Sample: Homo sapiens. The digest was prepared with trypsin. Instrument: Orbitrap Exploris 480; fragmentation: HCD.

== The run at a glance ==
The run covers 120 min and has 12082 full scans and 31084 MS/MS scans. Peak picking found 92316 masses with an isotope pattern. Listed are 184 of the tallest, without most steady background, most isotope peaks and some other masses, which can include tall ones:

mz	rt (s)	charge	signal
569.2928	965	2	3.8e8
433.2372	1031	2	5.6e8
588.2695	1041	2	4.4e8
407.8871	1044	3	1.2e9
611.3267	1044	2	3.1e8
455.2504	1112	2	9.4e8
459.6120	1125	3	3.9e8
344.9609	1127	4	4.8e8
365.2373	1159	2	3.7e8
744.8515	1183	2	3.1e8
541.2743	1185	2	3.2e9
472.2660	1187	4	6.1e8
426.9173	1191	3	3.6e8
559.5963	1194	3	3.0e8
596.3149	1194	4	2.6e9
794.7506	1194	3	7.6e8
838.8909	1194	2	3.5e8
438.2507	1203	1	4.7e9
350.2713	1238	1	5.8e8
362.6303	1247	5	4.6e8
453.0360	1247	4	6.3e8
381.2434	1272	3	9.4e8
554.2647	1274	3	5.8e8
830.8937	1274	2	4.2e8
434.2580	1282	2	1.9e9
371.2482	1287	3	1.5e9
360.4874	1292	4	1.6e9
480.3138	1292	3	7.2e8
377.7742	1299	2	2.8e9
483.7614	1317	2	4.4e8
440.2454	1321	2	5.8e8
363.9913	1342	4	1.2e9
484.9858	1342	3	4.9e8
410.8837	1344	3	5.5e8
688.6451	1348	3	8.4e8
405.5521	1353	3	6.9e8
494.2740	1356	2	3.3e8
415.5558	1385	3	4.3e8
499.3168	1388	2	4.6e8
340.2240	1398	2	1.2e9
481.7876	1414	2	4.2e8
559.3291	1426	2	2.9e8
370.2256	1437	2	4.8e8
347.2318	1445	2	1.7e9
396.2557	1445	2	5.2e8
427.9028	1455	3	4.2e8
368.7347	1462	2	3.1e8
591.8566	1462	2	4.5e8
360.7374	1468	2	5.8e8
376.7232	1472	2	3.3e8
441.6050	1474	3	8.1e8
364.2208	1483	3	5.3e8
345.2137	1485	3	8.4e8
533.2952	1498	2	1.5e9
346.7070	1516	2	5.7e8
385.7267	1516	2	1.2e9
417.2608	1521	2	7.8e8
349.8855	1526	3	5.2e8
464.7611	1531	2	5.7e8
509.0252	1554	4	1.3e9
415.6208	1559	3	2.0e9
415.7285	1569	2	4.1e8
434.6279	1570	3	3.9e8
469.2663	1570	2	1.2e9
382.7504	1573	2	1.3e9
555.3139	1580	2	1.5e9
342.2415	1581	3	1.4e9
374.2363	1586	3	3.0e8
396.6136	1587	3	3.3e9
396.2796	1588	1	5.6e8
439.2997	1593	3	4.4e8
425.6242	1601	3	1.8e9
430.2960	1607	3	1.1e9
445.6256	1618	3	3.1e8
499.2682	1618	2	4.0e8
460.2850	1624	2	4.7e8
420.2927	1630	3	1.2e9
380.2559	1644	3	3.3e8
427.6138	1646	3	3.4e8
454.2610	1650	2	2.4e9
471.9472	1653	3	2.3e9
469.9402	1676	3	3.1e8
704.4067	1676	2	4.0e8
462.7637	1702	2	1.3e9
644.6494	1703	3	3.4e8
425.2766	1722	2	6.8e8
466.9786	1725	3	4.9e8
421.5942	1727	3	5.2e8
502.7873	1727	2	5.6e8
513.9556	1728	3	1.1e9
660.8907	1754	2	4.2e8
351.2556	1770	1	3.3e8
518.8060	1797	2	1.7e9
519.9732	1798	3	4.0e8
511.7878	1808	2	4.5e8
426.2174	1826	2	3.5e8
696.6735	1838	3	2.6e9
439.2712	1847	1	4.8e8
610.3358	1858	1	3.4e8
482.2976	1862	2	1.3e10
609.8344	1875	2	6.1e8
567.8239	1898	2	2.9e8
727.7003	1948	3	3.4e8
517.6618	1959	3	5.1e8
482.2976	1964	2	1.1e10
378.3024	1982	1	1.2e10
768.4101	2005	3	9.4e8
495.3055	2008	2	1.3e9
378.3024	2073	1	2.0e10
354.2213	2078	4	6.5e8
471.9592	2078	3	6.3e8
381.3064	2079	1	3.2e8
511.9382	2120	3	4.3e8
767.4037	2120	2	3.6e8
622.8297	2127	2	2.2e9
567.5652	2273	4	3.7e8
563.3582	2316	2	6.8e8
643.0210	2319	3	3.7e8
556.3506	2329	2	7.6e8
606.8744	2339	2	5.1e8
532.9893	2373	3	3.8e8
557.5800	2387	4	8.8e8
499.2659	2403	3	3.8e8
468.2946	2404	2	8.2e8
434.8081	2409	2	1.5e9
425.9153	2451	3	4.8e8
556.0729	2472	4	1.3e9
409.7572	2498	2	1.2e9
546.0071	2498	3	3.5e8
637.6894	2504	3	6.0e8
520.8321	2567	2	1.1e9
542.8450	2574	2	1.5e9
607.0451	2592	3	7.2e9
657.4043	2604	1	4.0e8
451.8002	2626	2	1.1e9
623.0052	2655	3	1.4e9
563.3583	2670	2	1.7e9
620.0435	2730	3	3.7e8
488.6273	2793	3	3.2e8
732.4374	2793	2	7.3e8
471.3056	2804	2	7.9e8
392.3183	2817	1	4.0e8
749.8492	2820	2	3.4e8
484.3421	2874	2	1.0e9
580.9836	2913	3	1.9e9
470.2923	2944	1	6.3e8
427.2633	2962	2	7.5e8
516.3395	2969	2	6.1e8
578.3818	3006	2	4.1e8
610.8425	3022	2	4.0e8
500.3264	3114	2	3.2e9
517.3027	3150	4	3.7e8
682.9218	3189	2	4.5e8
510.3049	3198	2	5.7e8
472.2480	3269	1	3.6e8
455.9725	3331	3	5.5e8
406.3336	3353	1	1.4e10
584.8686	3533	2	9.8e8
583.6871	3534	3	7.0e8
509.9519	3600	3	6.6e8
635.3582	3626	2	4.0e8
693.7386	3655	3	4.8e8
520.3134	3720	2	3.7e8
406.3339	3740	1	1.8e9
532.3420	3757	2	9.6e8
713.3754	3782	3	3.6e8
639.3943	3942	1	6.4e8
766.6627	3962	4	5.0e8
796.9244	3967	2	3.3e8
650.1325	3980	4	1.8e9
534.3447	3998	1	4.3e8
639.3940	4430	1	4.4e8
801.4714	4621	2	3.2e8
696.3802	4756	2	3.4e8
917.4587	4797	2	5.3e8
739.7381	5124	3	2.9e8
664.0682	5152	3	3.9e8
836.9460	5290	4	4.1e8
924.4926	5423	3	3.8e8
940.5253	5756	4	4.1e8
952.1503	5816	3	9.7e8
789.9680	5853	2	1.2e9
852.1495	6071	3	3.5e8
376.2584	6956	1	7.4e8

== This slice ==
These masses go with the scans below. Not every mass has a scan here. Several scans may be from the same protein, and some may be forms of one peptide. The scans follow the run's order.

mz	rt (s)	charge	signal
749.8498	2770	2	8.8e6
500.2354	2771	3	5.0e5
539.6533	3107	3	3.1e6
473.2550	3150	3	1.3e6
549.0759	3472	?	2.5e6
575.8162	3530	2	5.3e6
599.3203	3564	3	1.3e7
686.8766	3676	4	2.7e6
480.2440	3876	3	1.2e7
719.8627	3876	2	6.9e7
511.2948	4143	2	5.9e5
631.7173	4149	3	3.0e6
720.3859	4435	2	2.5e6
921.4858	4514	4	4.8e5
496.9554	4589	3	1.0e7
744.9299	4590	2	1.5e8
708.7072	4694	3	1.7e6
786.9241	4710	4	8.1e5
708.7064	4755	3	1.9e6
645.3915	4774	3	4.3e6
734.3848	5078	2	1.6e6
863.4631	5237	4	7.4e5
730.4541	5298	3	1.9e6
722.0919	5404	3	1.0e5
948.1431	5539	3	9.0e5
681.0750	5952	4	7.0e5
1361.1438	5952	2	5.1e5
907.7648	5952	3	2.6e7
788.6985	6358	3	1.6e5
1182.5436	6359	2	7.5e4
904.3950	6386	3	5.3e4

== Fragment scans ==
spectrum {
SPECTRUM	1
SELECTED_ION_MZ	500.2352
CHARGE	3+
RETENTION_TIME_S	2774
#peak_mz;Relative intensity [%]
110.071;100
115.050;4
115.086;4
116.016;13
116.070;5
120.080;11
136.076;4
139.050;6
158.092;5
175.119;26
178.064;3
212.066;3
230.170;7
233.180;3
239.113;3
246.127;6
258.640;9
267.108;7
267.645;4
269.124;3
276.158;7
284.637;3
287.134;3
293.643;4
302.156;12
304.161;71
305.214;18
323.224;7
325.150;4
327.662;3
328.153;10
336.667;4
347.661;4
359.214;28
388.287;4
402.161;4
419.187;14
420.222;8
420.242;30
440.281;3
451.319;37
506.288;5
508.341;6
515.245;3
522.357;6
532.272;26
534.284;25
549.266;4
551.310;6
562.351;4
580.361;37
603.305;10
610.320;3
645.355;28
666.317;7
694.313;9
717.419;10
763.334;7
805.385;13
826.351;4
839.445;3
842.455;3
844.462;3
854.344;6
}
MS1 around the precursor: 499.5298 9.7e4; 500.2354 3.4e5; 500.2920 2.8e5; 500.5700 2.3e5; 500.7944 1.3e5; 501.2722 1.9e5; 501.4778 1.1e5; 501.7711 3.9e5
Best candidate: (tmtpro)-DNC(cam)C(cam)ILDER
Confidence in the match: very high, 99%
Protein: Fibrinogen gamma chain (FGG, P02679)
Fragment annotation: 158.092 = y1-NH3, 175.119 = y1, 287.134 = y2-NH3, 304.161 = y2, 305.214 = whole tag, 402.161 = y3-NH3, 419.187 = y3, 420.242 = b1, 506.288 = a2, 515.245 = y4-NH3, 532.272 = y4, 534.284 = b2, 645.355 = y5, 666.317 = a3, 694.313 = b3, 805.385 = y6, 826.351 = a4, 854.344 = b4

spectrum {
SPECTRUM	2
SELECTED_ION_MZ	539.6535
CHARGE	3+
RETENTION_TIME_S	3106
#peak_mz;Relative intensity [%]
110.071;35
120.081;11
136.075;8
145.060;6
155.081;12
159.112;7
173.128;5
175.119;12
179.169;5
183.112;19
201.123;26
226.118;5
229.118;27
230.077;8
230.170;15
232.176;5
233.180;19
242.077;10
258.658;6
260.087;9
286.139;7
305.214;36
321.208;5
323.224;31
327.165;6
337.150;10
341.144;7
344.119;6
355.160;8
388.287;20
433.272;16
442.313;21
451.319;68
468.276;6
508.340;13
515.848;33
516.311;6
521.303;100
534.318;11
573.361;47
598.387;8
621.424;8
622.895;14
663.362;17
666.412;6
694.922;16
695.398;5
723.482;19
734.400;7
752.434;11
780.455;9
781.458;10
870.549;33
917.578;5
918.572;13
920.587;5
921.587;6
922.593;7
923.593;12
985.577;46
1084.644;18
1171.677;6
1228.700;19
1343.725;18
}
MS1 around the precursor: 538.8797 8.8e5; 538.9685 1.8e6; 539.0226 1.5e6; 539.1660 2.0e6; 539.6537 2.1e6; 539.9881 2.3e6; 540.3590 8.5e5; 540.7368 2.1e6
Best candidate: LDGSVDFK(tmtpro)K(tmtpro)
Confidence in the match: very high, 99%
Protein: Fibrinogen gamma chain (FGG, P02679)
Fragment annotation: 120.081 = F immonium, 201.123 = a2, 229.118 = b2, 242.077 = DGS-H2O internal, 260.087 = DGS internal, 286.139 = b3, 305.214 = whole tag, 355.160 = b4-H2O, 442.313 = y2 2+, 451.319 = y1, 515.848 = y3 2+, 573.361 = y4 2+, 622.895 = y5 2+, 666.412 = y6 2+, 694.922 = y7 2+, 695.398 = DFK(tmtpro) internal, 752.434 = y8 2+

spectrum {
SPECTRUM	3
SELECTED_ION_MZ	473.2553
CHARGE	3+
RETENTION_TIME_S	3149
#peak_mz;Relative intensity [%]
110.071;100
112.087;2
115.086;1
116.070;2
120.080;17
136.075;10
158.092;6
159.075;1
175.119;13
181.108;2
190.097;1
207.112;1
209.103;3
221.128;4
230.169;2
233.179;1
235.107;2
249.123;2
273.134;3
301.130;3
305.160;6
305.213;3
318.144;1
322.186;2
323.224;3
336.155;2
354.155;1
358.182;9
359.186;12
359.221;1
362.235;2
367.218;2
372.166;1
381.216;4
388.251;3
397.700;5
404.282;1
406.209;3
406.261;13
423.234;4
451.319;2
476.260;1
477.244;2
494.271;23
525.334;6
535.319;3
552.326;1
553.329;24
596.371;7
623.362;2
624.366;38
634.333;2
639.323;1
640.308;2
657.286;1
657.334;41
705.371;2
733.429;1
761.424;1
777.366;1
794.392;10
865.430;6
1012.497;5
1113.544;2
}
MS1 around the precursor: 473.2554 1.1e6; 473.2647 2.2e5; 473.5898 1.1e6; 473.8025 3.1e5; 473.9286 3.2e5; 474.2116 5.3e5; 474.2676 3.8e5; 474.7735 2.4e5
Best candidate: (tmtpro)-TFAHYATFR
Confidence in the match: very high, 99%
Protein: Ficolin-3 (FCN3, O75636)
Fragment annotation: 110.071 = H immonium, 112.087 = R-NH3 immonium, 120.080 = F immonium, 136.075 = Y immonium, 158.092 = y1-NH3, 175.119 = y1, 181.108 = AH-CO internal, 207.112 = YA-CO internal, 209.103 = AH internal, 221.128 = TF-CO internal, 235.107 = YA internal, 249.123 = TF internal, 273.134 = HY-CO internal, 301.130 = HY internal, 305.160 = y2-NH3, 305.213 = whole tag, 318.144 = YAT-H2O internal, 322.186 = y2, 336.155 = YAT internal, 372.166 = AHY internal, 381.216 = b4 2+, 397.700 = y6 2+, 406.209 = y3-NH3, 406.261 = b1, 423.234 = y3, 476.260 = y4-H2O, 477.244 = y4-NH3, 494.271 = y4, 525.334 = a2, 535.319 = b2-H2O, 553.329 = b2, 596.371 = a3, 624.366 = b3, 639.323 = y5-H2O, 640.308 = y5-NH3, 657.334 = y5, 733.429 = a4, 761.424 = b4, 777.366 = y6-NH3, 794.392 = y6, 865.430 = y7, 1012.497 = y8

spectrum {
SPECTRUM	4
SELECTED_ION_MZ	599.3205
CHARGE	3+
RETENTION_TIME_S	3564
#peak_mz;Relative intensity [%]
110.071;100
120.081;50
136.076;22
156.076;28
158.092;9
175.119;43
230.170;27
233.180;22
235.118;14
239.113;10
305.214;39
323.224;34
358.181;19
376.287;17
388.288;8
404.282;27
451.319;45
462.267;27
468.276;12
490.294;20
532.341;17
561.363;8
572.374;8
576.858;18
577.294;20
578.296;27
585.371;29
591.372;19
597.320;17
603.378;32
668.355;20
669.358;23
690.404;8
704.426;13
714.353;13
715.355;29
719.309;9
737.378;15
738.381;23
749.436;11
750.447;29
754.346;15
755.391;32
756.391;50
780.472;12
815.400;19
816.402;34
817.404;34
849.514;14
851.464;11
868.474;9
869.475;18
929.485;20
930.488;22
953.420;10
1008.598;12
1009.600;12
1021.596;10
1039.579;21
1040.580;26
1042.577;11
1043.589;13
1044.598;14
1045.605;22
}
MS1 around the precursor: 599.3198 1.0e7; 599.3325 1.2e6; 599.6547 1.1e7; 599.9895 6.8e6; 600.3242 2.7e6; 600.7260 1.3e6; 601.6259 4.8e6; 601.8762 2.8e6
Best candidate: (tmtpro)-YEASILTHDSSIR
Confidence in the match: very high, 99%
Protein: Fibrinogen gamma chain (FGG, P02679)
Fragment annotation: 110.071 = H immonium, 136.076 = Y immonium, 158.092 = y1-NH3, 175.119 = y1, 305.214 = whole tag, 462.267 = y4, 468.276 = b1, 577.294 = y5, 597.320 = b2, 668.355 = b3, 714.353 = y6, 737.378 = b4-H2O, 755.391 = b4, 815.400 = y7, 868.474 = b5

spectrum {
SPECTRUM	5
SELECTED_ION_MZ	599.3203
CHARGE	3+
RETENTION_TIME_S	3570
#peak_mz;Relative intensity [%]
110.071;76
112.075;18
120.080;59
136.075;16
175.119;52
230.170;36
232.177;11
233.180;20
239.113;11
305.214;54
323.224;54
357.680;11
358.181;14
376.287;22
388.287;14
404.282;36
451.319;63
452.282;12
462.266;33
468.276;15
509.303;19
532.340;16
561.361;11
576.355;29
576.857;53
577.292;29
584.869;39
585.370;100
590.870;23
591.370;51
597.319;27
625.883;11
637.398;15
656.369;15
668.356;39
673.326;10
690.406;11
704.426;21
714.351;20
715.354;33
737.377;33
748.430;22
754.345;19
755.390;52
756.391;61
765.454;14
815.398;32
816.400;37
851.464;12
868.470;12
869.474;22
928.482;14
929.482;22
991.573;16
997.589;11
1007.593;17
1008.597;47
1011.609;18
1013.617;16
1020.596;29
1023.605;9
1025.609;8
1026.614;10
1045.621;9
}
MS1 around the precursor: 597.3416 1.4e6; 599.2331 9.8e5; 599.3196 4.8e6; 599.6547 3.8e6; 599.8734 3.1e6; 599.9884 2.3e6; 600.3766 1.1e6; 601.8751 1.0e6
The same precursor as scan 4 and at about the same time. Recurring here: that scan's b3, b4, b5, y1, y4, y5, y6 and y7.
Best candidate: (tmtpro)-YEASILTHDSSIR
Confidence in the match: very high, 99%
Protein: Fibrinogen gamma chain (FGG, P02679)
Fragment annotation: 110.071 = H immonium, 136.075 = Y immonium, 175.119 = y1, 305.214 = whole tag, 357.680 = y6 2+, 462.266 = y4, 468.276 = b1, 577.292 = y5, 597.319 = b2, 668.356 = b3, 714.351 = y6, 737.377 = b4-H2O, 755.390 = b4, 815.398 = y7, 868.470 = b5, 928.482 = y8

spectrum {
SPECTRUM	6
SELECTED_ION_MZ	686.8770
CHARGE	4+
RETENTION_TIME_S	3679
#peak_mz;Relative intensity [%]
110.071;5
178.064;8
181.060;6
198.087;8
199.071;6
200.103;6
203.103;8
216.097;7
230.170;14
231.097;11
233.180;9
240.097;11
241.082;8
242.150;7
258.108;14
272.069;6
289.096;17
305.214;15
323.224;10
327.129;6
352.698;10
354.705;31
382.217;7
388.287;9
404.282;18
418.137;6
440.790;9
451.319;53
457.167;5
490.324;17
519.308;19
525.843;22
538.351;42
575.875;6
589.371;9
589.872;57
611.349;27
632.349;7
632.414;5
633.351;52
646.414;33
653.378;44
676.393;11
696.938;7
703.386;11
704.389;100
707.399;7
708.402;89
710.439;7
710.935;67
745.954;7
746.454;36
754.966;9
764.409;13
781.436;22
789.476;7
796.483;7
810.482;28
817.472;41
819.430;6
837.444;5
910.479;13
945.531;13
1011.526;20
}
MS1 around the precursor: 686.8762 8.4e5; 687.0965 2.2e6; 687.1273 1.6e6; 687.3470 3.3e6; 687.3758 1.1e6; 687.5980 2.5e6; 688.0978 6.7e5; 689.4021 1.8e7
Best candidate: (tmtpro)-E(me)K(tmtpro)VAQLEAQC(cam)QEPC(cam)K(tmtpro)
Confidence in the match: high, 90%
Protein: Fibrinogen gamma chain (FGG, P02679)
Fragment annotation: 200.103 = AQ internal, 240.097 = QE-H2O internal, 242.150 = QL internal, 258.108 = QE internal, 289.096 = QC(cam) internal, 305.214 = whole tag, 354.705 = y3 2+, 418.137 = C(cam)QE internal, 440.790 = b2 2+, 451.319 = y1, 490.324 = b3 2+, 525.843 = b4 2+, 589.872 = b5 2+, 611.349 = y2, 646.414 = b6 2+, 708.402 = y3, 710.935 = b7 2+, 746.454 = b8 2+, 810.482 = b9 2+, 819.430 = y4-H2O, 837.444 = y4

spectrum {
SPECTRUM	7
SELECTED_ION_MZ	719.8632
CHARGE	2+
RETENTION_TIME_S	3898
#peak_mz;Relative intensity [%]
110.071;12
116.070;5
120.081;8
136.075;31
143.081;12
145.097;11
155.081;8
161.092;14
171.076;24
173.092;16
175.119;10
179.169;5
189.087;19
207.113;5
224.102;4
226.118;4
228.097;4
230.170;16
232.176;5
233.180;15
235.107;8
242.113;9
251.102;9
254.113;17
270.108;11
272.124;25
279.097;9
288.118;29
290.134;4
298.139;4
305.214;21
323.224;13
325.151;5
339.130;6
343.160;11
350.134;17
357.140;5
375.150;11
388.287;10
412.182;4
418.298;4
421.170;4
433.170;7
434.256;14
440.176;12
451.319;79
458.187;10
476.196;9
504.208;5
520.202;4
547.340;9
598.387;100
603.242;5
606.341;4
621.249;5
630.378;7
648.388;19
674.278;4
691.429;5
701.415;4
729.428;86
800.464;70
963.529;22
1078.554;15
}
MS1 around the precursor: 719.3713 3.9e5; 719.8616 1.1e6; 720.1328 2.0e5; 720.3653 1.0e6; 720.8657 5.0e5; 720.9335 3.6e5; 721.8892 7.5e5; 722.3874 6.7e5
Best candidate: TSTADYAMFK(tmtpro)
Confidence in the match: very high, 99%
Protein: Fibrinogen gamma chain (FGG, P02679)
Fragment annotation: 120.081 = F immonium, 136.075 = Y immonium, 145.097 = TA-CO internal, 155.081 = TA-H2O internal, 161.092 = a2, 171.076 = b2-H2O, 173.092 = TA internal, 189.087 = b2, 207.113 = YA-CO internal, 235.107 = YA internal, 251.102 = DY-CO internal, 270.108 = TAD-H2O internal, 272.124 = b3-H2O, 279.097 = DY internal, 288.118 = TAD internal, 290.134 = b3, 305.214 = whole tag, 343.160 = b4-H2O, 350.134 = ADY internal, 375.150 = STAD internal, 421.170 = ADYA internal, 451.319 = y1, 458.187 = b5-H2O, 476.196 = b5, 598.387 = y2, 621.249 = b6-H2O, 729.428 = y3, 800.464 = y4, 963.529 = y5, 1078.554 = y6

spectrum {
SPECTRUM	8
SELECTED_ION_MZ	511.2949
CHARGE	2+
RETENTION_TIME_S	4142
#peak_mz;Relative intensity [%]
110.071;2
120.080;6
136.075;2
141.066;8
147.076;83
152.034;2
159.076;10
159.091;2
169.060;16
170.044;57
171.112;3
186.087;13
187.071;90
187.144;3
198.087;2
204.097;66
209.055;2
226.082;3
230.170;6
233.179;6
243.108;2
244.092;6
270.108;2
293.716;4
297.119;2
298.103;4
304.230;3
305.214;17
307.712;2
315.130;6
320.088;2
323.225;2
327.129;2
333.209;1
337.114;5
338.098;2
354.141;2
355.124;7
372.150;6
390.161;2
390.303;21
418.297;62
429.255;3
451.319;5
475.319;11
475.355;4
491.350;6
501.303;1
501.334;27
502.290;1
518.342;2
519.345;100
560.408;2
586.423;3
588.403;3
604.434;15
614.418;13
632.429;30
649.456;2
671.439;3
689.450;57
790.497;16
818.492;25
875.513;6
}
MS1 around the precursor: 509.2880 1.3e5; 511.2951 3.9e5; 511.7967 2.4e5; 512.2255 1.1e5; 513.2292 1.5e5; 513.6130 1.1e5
Best candidate: (tmtpro)-LTIGEGQ
Confidence in the match: very high, 98%
Protein: Fibrinogen gamma chain (FGG, P02679)
Fragment annotation: 147.076 = y1, 171.112 = IG internal, 186.087 = y2-H2O, 187.071 = y2-NH3, 204.097 = y2, 226.082 = GEG-H2O internal, 244.092 = GEG internal, 305.214 = whole tag, 315.130 = y3-H2O, 372.150 = y4-H2O, 390.161 = y4, 390.303 = a1, 418.297 = b1, 491.350 = a2, 501.334 = b2-H2O, 502.290 = precursor-H2O 2+, 519.345 = b2, 604.434 = a3, 614.418 = b3-H2O, 632.429 = b3, 671.439 = b4-H2O, 689.450 = b4, 790.497 = a5, 818.492 = b5, 875.513 = b6

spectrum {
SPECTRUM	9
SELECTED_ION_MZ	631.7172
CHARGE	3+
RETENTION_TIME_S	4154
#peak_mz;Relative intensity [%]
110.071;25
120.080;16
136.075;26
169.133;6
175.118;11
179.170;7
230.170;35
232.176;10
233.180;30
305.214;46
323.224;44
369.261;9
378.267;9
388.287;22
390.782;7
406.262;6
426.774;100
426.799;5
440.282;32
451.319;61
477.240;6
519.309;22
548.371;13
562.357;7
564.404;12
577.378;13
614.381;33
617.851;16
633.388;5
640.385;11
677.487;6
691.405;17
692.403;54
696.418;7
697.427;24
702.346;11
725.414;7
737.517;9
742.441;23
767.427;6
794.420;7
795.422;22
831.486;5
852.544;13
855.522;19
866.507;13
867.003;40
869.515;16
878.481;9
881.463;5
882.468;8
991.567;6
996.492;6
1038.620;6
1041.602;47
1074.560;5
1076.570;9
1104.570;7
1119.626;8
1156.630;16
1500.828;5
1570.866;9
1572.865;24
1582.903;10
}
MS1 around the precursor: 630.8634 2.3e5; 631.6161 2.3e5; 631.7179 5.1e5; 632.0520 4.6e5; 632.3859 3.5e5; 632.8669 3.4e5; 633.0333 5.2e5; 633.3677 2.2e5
Best candidate: (tmtpro)-K(tmtpro)N(deam)WIQYK(tmtpro)
Confidence in the match: very high, 99%
Protein: Fibrinogen gamma chain (FGG, P02679)
Fragment annotation: 136.075 = Y immonium, 305.214 = whole tag, 369.261 = b1 2+, 426.774 = b2 2+, 451.319 = y1, 614.381 = y2, 640.385 = b5 2+, 725.414 = y3-NH3, 737.517 = b1, 742.441 = y3, 852.544 = b2, 855.522 = y4, 1038.620 = b3, 1041.602 = y5, 1156.630 = y6

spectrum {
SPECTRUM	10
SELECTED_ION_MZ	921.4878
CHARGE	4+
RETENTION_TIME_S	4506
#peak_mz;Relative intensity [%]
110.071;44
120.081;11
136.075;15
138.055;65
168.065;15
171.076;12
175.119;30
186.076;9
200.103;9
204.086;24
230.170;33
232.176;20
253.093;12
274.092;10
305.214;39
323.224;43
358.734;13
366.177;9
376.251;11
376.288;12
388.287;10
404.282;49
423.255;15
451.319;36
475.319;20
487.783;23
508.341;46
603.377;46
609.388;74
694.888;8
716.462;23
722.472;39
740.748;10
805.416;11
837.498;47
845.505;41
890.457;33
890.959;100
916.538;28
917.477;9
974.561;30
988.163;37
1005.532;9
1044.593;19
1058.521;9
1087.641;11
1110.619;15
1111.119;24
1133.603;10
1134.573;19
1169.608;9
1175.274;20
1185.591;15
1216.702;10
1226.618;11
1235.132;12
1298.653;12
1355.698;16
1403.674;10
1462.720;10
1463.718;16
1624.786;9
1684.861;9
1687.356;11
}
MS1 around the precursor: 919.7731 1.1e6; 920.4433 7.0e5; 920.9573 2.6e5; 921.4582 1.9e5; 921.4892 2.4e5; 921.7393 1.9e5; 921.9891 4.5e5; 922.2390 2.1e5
Best candidate: (tmtpro)-VAQLEAQC(cam)Q(deam)EPC(cam)K(tmtpro)DTVQIHDITGK(tmtpro) picked at isotope +1
Confidence in the match: moderate, 65%
Not ruled out: (tmtpro)-VAQLEAQC(cam)QEPC(cam)K(tmtpro)DTVQ(deam)IHDITGK(tmtpro) picked at isotope +1 - very low, 20%
Protein: Fibrinogen gamma chain (FGG, P02679)
Fragment annotation (best match): 110.071 = H immonium, 200.103 = AQ internal, 253.093 = HD internal, 305.214 = whole tag, 366.177 = IHD internal, 376.288 = a1, 404.282 = b1, 451.319 = y1, 475.319 = b2, 487.783 = y6 2+, 508.341 = y2, 603.377 = b3, 609.388 = y3, 716.462 = b4, 722.472 = y4, 740.748 = y14 3+, 805.416 = PC(cam)K(tmtpro)D internal, 837.498 = y5, 845.505 = b5, 916.538 = b6, 974.561 = y6, 1005.532 = PC(cam)K(tmtpro)DTV internal, 1044.593 = b7, 1087.641 = y7, 1110.619 = y14 2+, 1111.119 = y14 2+ isotope, 1462.720 = b10, 1463.718 = b10 isotope

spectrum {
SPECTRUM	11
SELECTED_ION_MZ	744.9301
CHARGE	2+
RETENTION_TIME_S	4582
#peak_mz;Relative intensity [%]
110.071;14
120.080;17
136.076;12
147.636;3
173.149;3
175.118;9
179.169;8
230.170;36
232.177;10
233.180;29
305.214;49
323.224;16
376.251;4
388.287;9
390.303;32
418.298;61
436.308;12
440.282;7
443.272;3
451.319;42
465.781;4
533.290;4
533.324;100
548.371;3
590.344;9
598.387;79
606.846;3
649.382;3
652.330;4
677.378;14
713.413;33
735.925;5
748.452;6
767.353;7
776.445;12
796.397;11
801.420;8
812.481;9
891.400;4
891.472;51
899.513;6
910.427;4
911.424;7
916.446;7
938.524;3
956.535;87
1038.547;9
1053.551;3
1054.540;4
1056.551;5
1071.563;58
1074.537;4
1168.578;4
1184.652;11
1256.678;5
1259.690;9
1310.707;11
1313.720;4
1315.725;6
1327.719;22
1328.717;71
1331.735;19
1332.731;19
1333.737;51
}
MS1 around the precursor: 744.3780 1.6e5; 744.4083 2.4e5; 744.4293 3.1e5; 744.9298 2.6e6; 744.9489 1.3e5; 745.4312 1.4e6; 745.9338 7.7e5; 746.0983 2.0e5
Best candidate: (tmtpro)-LDGSVDFK(tmtpro)
Confidence in the match: very high, 99%
Protein: Fibrinogen gamma chain (FGG, P02679)
Fragment annotation: 120.080 = F immonium, 305.214 = whole tag, 390.303 = a1, 418.298 = b1, 451.319 = y1, 533.324 = b2, 590.344 = b3, 598.387 = y2, 649.382 = a4, 677.378 = b4, 713.413 = y3, 735.925 = precursor-H2O 2+, 748.452 = a5, 776.445 = b5, 812.481 = y4, 891.472 = b6, 899.513 = y5, 938.524 = y6-H2O, 956.535 = y6, 1038.547 = b7, 1053.551 = y7-H2O, 1054.540 = y7-NH3, 1071.563 = y7

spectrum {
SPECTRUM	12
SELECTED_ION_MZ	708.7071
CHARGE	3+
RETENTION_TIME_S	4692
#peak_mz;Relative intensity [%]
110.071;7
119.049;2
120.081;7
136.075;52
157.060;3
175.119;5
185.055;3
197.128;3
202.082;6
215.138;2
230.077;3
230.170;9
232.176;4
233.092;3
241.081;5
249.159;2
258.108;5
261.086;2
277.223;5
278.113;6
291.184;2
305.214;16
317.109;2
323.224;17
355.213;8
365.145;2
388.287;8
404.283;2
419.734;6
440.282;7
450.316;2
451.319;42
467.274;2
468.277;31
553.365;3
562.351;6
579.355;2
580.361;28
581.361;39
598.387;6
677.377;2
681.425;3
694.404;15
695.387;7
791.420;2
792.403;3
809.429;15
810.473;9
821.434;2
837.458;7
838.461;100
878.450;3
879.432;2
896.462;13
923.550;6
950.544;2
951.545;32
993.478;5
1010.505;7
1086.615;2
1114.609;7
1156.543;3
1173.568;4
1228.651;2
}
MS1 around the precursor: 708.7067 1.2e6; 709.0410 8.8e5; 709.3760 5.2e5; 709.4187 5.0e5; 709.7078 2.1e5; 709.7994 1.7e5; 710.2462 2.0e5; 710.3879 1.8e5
Best candidate: (tmtpro)-YLQEIYNSN(deam)NQ(deam)K(tmtpro)
Confidence in the match: moderate, 70%
Not ruled out: (tmtpro)-YLQEIYNSNN(deam)Q(deam)K(tmtpro) - very low, 25%
Protein: Fibrinogen gamma chain (FGG, P02679)
Fragment annotation (best match): 136.075 = Y immonium, 202.082 = NS internal, 230.077 = N(deam)N internal, 258.108 = QE internal, 278.113 = YN internal, 305.214 = whole tag, 317.109 = NSN(deam) internal, 365.145 = YNS internal, 440.282 = a1, 451.319 = y1, 468.277 = b1, 553.365 = a2, 562.351 = y2-H2O, 580.361 = y2, 581.361 = b2, 677.377 = y3-NH3, 681.425 = a3, 694.404 = y3, 791.420 = y4-H2O, 792.403 = y4-NH3, 809.429 = y4, 821.434 = b4-NH3, 838.461 = b4, 878.450 = y5-H2O, 879.432 = y5-NH3, 896.462 = y5, 923.550 = a5, 951.545 = b5, 993.478 = y6-NH3, 1010.505 = y6, 1086.615 = a6, 1114.609 = b6, 1156.543 = y7-NH3, 1173.568 = y7, 1228.651 = b7

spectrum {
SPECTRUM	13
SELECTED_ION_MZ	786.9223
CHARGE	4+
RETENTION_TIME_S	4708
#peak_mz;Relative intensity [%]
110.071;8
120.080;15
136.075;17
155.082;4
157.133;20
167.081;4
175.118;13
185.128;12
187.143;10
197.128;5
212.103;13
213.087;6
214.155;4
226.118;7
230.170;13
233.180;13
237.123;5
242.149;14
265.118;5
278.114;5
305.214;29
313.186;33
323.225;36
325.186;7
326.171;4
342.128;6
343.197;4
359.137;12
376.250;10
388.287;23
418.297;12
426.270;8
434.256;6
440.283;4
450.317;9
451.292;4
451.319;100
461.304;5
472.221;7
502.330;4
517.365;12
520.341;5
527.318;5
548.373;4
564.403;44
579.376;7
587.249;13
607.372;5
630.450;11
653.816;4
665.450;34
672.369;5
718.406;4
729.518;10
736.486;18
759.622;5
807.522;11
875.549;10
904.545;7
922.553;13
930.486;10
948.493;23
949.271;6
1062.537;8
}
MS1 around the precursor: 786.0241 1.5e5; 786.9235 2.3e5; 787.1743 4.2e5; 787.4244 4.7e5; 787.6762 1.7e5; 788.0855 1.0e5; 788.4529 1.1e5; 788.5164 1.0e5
Best candidate: AIQLTYNPDESSK(tmtpro)PNM(ox)IDAATLK(tmtpro)
Confidence in the match: low, 45%
Not ruled out: AIQLTYNPDESSK(tmtpro)P(ox)NMIDAATLK(tmtpro) - very low, 25%; AIQLTYNP(ox)DESSK(tmtpro)PNMIDAATLK(tmtpro) - very low, 20%
Protein: Fibrinogen gamma chain (FGG, P02679)
Fragment annotation (best match): 136.075 = Y immonium, 157.133 = a2, 185.128 = b2, 212.103 = NP internal, 213.087 = PD internal, 214.155 = IQ-CO internal, 237.123 = TY-CO internal, 242.149 = IQ internal, 265.118 = TY internal, 278.114 = YN internal, 305.214 = whole tag, 313.186 = b3, 325.186 = QLT-H2O internal, 342.128 = PDE internal, 343.197 = QLT internal, 359.137 = PNM(ox) internal, 426.270 = b4, 451.319 = y1, 472.221 = PNM(ox)I internal, 502.330 = SK(tmtpro)-H2O internal, 520.341 = SK(tmtpro) internal, 527.318 = b5, 564.403 = y2, 587.249 = PNM(ox)ID internal, 607.372 = SSK(tmtpro) internal, 665.450 = y3, 672.369 = b6-H2O, 736.486 = y4, 807.522 = y5, 904.545 = y6-H2O, 922.553 = y6, 948.493 = PDESSK(tmtpro) internal

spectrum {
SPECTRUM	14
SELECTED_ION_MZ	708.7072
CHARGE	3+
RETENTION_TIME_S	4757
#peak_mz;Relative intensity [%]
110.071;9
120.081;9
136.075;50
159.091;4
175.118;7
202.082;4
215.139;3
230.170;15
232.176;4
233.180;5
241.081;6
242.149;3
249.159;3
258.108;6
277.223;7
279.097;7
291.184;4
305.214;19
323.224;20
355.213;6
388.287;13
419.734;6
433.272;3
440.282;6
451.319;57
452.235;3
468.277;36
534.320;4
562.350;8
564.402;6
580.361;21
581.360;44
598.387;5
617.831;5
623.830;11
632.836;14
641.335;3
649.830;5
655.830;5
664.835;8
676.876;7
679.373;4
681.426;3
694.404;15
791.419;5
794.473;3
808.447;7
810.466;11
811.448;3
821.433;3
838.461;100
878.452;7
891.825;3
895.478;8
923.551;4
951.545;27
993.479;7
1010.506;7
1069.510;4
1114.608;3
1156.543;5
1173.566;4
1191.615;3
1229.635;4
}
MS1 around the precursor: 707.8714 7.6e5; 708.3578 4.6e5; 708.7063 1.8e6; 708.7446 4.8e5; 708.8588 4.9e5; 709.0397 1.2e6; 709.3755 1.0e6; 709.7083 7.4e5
Best candidate: (tmtpro)-YLQEIYN(deam)SNNQ(deam)K(tmtpro)
Confidence in the match: very high, 98%
Protein: Fibrinogen gamma chain (FGG, P02679)
Fragment annotation: 136.075 = Y immonium, 202.082 = SN internal, 242.149 = LQ internal, 258.108 = QE internal, 279.097 = YN(deam) internal, 305.214 = whole tag, 440.282 = a1, 451.319 = y1, 468.277 = b1, 562.350 = y2-H2O, 580.361 = y2, 581.360 = b2, 681.426 = a3, 694.404 = y3, 791.419 = y4-NH3, 808.447 = y4, 810.466 = a4, 821.433 = b4-NH3, 838.461 = b4, 878.452 = y5-NH3, 895.478 = y5, 923.551 = a5, 951.545 = b5, 993.479 = y6-NH3, 1010.506 = y6, 1114.608 = b6, 1156.543 = y7-NH3, 1173.566 = y7, 1229.635 = b7

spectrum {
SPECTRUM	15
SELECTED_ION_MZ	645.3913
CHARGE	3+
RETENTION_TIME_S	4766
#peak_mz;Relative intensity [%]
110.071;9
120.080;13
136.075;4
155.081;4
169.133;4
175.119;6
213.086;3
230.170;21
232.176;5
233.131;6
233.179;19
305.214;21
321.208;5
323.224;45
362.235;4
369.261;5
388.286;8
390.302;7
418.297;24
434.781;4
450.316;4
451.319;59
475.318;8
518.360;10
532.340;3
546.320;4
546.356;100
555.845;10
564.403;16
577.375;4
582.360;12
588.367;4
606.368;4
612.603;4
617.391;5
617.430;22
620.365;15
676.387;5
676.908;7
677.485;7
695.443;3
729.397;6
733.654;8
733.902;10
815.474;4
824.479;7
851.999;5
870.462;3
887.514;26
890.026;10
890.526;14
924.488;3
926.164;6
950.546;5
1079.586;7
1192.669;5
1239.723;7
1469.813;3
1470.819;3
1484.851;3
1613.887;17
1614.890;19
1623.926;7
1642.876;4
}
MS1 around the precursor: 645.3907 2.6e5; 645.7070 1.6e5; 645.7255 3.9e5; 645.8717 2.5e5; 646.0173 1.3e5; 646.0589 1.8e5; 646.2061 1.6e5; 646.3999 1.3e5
Best candidate: (tmtpro)-K(tmtpro)MLEEIMK(tmtpro)
Confidence in the match: very high, 99%
Protein: Fibrinogen gamma chain (FGG, P02679)
Fragment annotation: 305.214 = whole tag, 369.261 = b1 2+, 434.781 = b2 2+, 451.319 = y1, 555.845 = b4 2+, 582.360 = y2, 620.365 = b5 2+, 676.908 = b6 2+, 695.443 = y3, 824.479 = y4, 1239.723 = b5

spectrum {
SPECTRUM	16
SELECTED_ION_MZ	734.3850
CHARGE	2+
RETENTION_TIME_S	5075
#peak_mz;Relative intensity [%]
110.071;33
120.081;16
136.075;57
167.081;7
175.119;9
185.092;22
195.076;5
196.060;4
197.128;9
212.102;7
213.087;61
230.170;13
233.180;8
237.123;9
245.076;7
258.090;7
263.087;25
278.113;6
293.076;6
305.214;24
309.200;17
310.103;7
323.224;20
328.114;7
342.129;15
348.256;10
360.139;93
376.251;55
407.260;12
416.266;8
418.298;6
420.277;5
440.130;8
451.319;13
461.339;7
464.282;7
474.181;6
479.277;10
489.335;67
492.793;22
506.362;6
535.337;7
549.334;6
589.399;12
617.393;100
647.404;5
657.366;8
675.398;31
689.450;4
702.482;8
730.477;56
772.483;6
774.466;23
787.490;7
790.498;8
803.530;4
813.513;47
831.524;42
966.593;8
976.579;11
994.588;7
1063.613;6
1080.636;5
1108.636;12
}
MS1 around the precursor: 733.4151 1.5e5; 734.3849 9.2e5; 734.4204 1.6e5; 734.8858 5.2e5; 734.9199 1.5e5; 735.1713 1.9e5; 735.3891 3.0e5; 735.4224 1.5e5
Best candidate: (tmtpro)-AIQLTYNPDE
Confidence in the match: very high, 99%
Protein: Fibrinogen gamma chain (FGG, P02679)
Fragment annotation: 136.075 = Y immonium, 185.092 = PD-CO internal, 212.102 = NP internal, 213.087 = PD internal, 245.076 = y2-H2O, 263.087 = y2, 278.113 = YN internal, 305.214 = whole tag, 342.129 = y3-H2O, 348.256 = a1, 360.139 = y3, 376.251 = b1, 461.339 = a2, 474.181 = y4, 489.335 = b2, 589.399 = a3, 617.393 = b3, 702.482 = a4, 730.477 = b4, 803.530 = a5, 813.513 = b5-H2O, 831.524 = b5, 966.593 = a6, 976.579 = b6-H2O, 994.588 = b6, 1080.636 = a7, 1108.636 = b7

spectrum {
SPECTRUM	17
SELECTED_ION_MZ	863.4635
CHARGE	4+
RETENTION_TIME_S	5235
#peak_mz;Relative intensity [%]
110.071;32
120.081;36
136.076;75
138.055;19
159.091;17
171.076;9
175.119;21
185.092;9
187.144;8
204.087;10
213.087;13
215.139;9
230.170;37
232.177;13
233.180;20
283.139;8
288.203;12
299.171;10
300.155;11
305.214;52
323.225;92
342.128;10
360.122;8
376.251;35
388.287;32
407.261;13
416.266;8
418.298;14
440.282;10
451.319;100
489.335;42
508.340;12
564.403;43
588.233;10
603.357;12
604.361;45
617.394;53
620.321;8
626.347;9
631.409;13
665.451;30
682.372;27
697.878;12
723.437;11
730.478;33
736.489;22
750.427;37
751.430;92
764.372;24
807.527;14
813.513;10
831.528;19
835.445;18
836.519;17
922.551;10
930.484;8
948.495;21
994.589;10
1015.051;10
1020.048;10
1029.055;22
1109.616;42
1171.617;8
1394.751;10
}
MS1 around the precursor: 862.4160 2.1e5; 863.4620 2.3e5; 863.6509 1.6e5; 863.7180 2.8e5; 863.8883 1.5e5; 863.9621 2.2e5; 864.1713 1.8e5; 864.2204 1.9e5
Compared with scan 16, this peptide measures about 1983.07 Da heavier. The peaks in common include scan 16's b1, b2, b3, b4, b5 and b6.
Best candidate: (tmtpro)-AIQLTYN(deam)PDESSK(tmtpro)PN(deam)M(ox)IDAATLK(tmtpro)
Confidence in the match: moderate, 75%
Not ruled out: (tmtpro)-AIQLTYN(deam)PDESSK(tmtpro)P(ox)N(deam)MIDAATLK(tmtpro) - very low, 20%
Protein: Fibrinogen gamma chain (FGG, P02679)
Fragment annotation (best match): 136.076 = Y immonium, 300.155 = IDA internal, 305.214 = whole tag, 342.128 = PDE internal, 360.122 = PN(deam)M(ox) internal, 376.251 = b1, 451.319 = y1, 489.335 = b2, 564.403 = y2, 588.233 = PN(deam)M(ox)ID internal, 617.394 = b3, 665.451 = y3, 697.878 = y10 2+, 730.478 = b4, 736.489 = y4, 807.527 = y5, 813.513 = b5-H2O, 831.528 = b5, 922.551 = y6, 948.495 = PDESSK(tmtpro) internal, 994.589 = b6, 1020.048 = b13-H2O 2+, 1029.055 = b13 2+, 1109.616 = b7, 1171.617 = y16 2+, 1394.751 = y10

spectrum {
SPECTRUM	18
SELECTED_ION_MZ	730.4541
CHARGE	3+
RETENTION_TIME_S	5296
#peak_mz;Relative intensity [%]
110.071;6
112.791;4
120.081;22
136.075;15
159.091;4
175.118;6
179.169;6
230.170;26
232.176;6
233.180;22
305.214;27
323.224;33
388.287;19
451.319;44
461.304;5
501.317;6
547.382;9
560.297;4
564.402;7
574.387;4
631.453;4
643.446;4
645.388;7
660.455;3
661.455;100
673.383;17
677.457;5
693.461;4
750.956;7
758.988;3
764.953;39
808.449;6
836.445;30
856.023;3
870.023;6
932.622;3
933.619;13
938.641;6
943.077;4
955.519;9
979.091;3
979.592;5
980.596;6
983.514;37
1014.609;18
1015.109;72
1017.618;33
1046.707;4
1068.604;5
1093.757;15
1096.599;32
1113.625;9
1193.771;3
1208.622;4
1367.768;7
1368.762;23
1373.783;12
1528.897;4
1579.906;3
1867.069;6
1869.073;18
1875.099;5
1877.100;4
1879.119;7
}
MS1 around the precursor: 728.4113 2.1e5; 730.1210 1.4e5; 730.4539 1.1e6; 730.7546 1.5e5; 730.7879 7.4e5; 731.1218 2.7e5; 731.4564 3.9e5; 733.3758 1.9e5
Best candidate: (tmtpro)-Q(-nh3)SGLYFIK(tmtpro)PLK(tmtpro)
Confidence in the match: moderate, 70%
Protein: Fibrinogen gamma chain (FGG, P02679), if the peptide is right
Fragment annotation: 120.081 = F immonium, 136.075 = Y immonium, 305.214 = whole tag, 451.319 = y1, 547.382 = y4 2+, 560.297 = b3, 564.402 = y2, 643.446 = y3-H2O, 645.388 = a4, 661.455 = y3, 673.383 = b4, 677.457 = y6 2+, 693.461 = FIK(tmtpro) internal, 758.988 = y7 2+, 764.953 = b8 2+, 808.449 = a5, 836.445 = b5, 870.023 = b10 2+, 955.519 = a6, 983.514 = b6, 1068.604 = a7, 1093.757 = y4, 1096.599 = b7, 1528.897 = b8

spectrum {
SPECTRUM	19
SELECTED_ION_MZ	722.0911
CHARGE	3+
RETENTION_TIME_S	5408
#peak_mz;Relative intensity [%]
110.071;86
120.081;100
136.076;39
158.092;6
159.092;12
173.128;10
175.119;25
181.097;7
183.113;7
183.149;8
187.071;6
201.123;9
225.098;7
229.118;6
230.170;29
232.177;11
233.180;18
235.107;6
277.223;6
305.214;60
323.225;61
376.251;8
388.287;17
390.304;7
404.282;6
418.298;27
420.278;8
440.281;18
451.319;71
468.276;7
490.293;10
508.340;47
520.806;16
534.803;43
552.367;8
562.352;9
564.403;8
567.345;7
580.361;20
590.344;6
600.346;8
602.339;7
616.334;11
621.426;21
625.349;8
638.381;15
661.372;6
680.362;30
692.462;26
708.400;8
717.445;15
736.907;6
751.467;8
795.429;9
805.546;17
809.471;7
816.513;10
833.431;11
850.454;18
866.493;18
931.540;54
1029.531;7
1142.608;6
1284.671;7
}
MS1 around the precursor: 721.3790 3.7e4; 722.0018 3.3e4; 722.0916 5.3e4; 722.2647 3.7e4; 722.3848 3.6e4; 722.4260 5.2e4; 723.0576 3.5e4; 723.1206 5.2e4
Best candidate: (tmtpro)-LLGEVDHYQLALGK(tmtpro)
Confidence in the match: very high, 99%
Protein: Ficolin-3 (FCN3, O75636)
Fragment annotation: 110.071 = H immonium, 136.076 = Y immonium, 187.071 = GE internal, 201.123 = EV-CO internal, 229.118 = EV internal, 305.214 = whole tag, 390.304 = a1, 418.298 = b1, 451.319 = y1, 508.340 = y2, 534.803 = b7 2+, 616.334 = b8 2+, 621.426 = y3, 680.362 = b9 2+, 692.462 = y4, 717.445 = b4, 736.907 = b10 2+, 805.546 = y5, 816.513 = b5, 931.540 = b6

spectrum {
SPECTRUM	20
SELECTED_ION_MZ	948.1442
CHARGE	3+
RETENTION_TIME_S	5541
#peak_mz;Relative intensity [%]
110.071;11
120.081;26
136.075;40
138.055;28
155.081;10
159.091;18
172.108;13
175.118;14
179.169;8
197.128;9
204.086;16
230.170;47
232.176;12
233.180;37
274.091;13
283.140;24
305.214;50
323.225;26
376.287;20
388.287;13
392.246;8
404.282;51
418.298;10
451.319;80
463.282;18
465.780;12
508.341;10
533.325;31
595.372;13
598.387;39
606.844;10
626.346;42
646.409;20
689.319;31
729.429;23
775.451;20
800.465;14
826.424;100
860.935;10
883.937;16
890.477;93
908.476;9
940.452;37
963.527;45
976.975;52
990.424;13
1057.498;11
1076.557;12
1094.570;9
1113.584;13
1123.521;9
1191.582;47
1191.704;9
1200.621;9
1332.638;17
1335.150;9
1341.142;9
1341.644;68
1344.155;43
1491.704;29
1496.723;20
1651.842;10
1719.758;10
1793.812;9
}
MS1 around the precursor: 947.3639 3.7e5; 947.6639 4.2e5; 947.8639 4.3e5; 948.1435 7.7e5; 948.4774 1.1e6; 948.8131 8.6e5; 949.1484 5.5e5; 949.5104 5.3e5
Compared with scan 7, the neutral mass is about 1403.70 Da heavier. The peaks in common include that scan's y1, y2, y3, y4 and y5.
Best candidate: (tmtpro)-VELEDWN(deam)GRTSTADYAMFK(tmtpro)
Confidence in the match: very high, 99%
Protein: Fibrinogen gamma chain (FGG, P02679)
Fragment annotation: 120.081 = F immonium, 136.075 = Y immonium, 159.091 = W immonium, 305.214 = whole tag, 376.287 = a1, 404.282 = b1, 451.319 = y1, 533.325 = b2, 598.387 = y2, 646.409 = b3, 729.429 = y3, 775.451 = b4, 800.465 = y4, 826.424 = y12 2+, 883.937 = y13 2+, 890.477 = b5, 940.452 = b14 2+, 963.527 = y5, 976.975 = y14 2+, 1057.498 = b16 2+, 1076.557 = b6, 1191.582 = b7, 1651.842 = y12

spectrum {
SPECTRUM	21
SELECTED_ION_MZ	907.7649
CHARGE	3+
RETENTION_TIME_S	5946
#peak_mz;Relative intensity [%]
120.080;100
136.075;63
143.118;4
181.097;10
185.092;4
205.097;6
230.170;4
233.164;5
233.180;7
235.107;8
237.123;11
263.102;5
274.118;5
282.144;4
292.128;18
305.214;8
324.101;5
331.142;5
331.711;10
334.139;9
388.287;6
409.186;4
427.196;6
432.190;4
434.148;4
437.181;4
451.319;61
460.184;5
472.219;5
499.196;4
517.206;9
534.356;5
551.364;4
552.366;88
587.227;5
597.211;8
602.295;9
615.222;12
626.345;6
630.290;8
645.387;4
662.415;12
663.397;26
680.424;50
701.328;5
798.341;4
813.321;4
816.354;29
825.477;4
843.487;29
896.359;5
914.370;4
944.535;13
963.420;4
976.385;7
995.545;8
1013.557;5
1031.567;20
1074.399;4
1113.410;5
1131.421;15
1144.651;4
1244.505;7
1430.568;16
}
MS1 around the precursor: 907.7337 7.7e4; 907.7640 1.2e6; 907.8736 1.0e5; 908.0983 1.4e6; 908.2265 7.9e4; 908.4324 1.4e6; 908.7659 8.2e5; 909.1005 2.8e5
Best candidate: FGSYC(cam)PTTC(cam)GIADFLSTYQTK(tmtpro)
Confidence in the match: very high, 99%
Protein: Fibrinogen gamma chain (FGG, P02679)
Fragment annotation: 120.080 = F immonium, 136.075 = Y immonium, 205.097 = b2, 235.107 = DF-CO internal, 263.102 = DF internal, 274.118 = b3-H2O, 292.128 = b3, 305.214 = whole tag, 324.101 = YC(cam) internal, 331.142 = C(cam)GI internal, 331.711 = y3-H2O 2+, 334.139 = ADF internal, 432.190 = TC(cam)GI internal, 437.181 = b4-H2O, 451.319 = y1, 460.184 = C(cam)PTT internal, 517.206 = PTTC(cam)G internal, 534.356 = y2-H2O, 552.366 = y2, 587.227 = a5, 597.211 = b5-H2O, 615.222 = b5, 630.290 = PTTC(cam)GI internal, 662.415 = y3-H2O, 663.397 = y3-NH3, 680.424 = y3, 813.321 = b7, 825.477 = y4-H2O, 843.487 = y4, 896.359 = b8-H2O, 914.370 = b8, 944.535 = y5, 1013.557 = y6-H2O, 1031.567 = y6, 1074.399 = b9, 1113.410 = b10-H2O, 1131.421 = b10, 1144.651 = y7, 1244.505 = b11, 1430.568 = b13

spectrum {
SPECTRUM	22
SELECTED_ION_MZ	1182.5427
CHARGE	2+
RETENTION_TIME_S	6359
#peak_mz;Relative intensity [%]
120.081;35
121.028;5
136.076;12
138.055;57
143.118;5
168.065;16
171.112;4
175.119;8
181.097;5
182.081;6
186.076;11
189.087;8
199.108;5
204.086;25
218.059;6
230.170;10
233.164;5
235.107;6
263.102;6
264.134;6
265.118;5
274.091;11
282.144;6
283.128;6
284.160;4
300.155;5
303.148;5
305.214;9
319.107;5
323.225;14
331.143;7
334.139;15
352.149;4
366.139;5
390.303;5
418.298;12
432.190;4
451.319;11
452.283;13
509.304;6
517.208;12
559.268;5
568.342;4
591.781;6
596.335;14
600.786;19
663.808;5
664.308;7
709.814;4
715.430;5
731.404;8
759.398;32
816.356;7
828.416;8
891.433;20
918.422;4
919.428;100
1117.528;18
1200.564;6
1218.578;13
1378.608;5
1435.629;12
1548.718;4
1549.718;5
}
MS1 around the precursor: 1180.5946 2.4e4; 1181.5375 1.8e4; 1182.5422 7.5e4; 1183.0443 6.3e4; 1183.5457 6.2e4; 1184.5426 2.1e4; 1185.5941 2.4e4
Best candidate: (tmtpro)-FGSYC(cam)PTTC(cam)GIADFLSTY
Confidence in the match: very high, 99%
Protein: Fibrinogen gamma chain (FGG, P02679)
Fragment annotation: 120.081 = F immonium, 136.076 = Y immonium, 143.118 = GI-CO internal, 171.112 = GI internal, 181.097 = PT-H2O internal, 182.081 = y1, 189.087 = ST internal, 199.108 = PT internal, 218.059 = C(cam)G internal, 235.107 = DF-CO internal, 263.102 = DF internal, 265.118 = y2-H2O, 282.144 = PTT-H2O internal, 283.128 = y2, 300.155 = PTT internal, 305.214 = whole tag, 319.107 = TC(cam)G internal, 331.143 = C(cam)GI internal, 334.139 = ADF internal, 352.149 = y3-H2O, 432.190 = TC(cam)GI internal, 452.283 = b1, 509.304 = b2, 517.208 = PTTC(cam)G internal, 568.342 = a3, 596.335 = b3, 731.404 = a4, 759.398 = b4, 891.433 = a5, 919.428 = b5, 1117.528 = b7, 1200.564 = b8-H2O, 1218.578 = b8, 1378.608 = b9, 1435.629 = b10, 1548.718 = b11, 1549.718 = b11 isotope

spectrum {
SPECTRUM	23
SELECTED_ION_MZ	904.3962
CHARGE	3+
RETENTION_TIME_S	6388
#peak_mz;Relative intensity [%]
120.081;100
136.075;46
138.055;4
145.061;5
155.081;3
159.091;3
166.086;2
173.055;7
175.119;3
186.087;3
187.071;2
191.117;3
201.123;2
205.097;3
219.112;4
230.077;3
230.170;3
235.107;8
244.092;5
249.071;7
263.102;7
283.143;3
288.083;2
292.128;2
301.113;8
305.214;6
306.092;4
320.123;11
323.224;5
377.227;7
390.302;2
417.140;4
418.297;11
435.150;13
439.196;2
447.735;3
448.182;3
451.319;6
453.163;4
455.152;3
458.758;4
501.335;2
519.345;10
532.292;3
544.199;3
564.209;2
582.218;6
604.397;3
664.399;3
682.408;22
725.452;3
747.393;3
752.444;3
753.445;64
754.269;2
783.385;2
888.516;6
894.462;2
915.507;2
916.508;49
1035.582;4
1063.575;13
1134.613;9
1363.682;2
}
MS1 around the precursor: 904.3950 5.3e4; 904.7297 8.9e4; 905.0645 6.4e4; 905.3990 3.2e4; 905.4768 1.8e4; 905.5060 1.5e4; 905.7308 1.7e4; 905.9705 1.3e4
Best candidate: (tmtpro)-LTYAYFAGGDAGDAFDGFDFGDD
Confidence in the match: very high, 99%
Protein: Fibrinogen gamma chain (FGG, P02679)
Fragment annotation: 120.081 = F immonium, 136.075 = Y immonium, 145.061 = GD-CO internal, 173.055 = GD internal, 186.087 = AGG internal, 187.071 = DA internal, 191.117 = FA-CO internal, 205.097 = GF internal, 219.112 = FA internal, 230.077 = GGD internal, 235.107 = YA internal, 244.092 = GDA internal, 249.071 = y2, 263.102 = FD internal, 288.083 = y3-H2O, 301.113 = AGGD internal, 305.214 = whole tag, 306.092 = y3, 320.123 = FDG internal, 390.302 = a1, 418.297 = b1, 435.150 = y4-H2O, 439.196 = YFAG internal, 453.163 = y4, 501.335 = b2-H2O, 519.345 = b2, 664.399 = b3-H2O, 682.408 = b3, 725.452 = a4, 753.445 = b4, 754.269 = y7-H2O, 888.516 = a5, 916.508 = b5, 1035.582 = a6, 1063.575 = b6, 1134.613 = b7, 1363.682 = b10

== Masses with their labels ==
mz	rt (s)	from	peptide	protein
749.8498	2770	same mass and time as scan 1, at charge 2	(tmtpro)-DNC(cam)C(cam)ILDER	FGG
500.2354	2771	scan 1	(tmtpro)-DNC(cam)C(cam)ILDER	FGG
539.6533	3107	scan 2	LDGSVDFK(tmtpro)K(tmtpro)	FGG
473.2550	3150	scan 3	(tmtpro)-TFAHYATFR	FCN3
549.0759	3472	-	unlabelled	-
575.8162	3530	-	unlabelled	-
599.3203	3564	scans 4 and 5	(tmtpro)-YEASILTHDSSIR	FGG
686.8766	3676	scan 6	(tmtpro)-E(me)K(tmtpro)VAQLEAQC(cam)QEPC(cam)K(tmtpro)	FGG
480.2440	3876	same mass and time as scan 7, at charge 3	TSTADYAMFK(tmtpro)	FGG
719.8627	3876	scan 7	TSTADYAMFK(tmtpro)	FGG
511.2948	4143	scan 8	(tmtpro)-LTIGEGQ	FGG
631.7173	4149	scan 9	(tmtpro)-K(tmtpro)N(deam)WIQYK(tmtpro)	FGG
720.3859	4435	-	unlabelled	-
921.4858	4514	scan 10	(tmtpro)-VAQLEAQC(cam)Q(deam)EPC(cam)K(tmtpro)DTVQIHDITGK(tmtpro) picked at isotope +1 (uncertain)	FGG
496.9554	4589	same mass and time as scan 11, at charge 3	(tmtpro)-LDGSVDFK(tmtpro)	FGG
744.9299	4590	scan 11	(tmtpro)-LDGSVDFK(tmtpro)	FGG
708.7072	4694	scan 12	(tmtpro)-YLQEIYNSN(deam)NQ(deam)K(tmtpro) (site uncertain)	FGG
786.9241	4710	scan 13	AIQLTYNPDESSK(tmtpro)PNM(ox)IDAATLK(tmtpro) (site uncertain)	FGG
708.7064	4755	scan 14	(tmtpro)-YLQEIYN(deam)SNNQ(deam)K(tmtpro)	FGG
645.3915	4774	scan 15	(tmtpro)-K(tmtpro)MLEEIMK(tmtpro)	FGG
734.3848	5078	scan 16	(tmtpro)-AIQLTYNPDE	FGG
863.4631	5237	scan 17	(tmtpro)-AIQLTYN(deam)PDESSK(tmtpro)PN(deam)M(ox)IDAATLK(tmtpro) (site uncertain)	FGG
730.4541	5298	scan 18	(tmtpro)-Q(-nh3)SGLYFIK(tmtpro)PLK(tmtpro) (uncertain)	FGG, if the peptide is right
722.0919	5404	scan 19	(tmtpro)-LLGEVDHYQLALGK(tmtpro)	FCN3
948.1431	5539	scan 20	(tmtpro)-VELEDWN(deam)GRTSTADYAMFK(tmtpro)	FGG
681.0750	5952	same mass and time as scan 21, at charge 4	FGSYC(cam)PTTC(cam)GIADFLSTYQTK(tmtpro)	FGG
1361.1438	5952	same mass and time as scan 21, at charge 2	FGSYC(cam)PTTC(cam)GIADFLSTYQTK(tmtpro)	FGG
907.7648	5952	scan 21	FGSYC(cam)PTTC(cam)GIADFLSTYQTK(tmtpro)	FGG
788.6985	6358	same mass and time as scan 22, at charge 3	(tmtpro)-FGSYC(cam)PTTC(cam)GIADFLSTY	FGG
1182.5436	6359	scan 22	(tmtpro)-FGSYC(cam)PTTC(cam)GIADFLSTY	FGG
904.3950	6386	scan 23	(tmtpro)-LTYAYFAGGDAGDAFDGFDFGDD	FGG

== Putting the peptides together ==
- Scans 1, 2, 4, 5, 6, 7, 8, 9, 10, 11, 12, 13, 14, 15, 16, 17, 20, 21, 22 and 23: 17 peptides of Fibrinogen gamma chain (FGG, P02679). These scans cover residues 32-61, 89-111, 114-146, 152-177, 224-238, 274-292, 302-324 and 418-424 of its 453 residues. Scan 18 may belong here too.
- Scans 3 and 19: 2 peptides of Ficolin-3 (FCN3, O75636). These scans cover residues 191-213 of its 299 residues.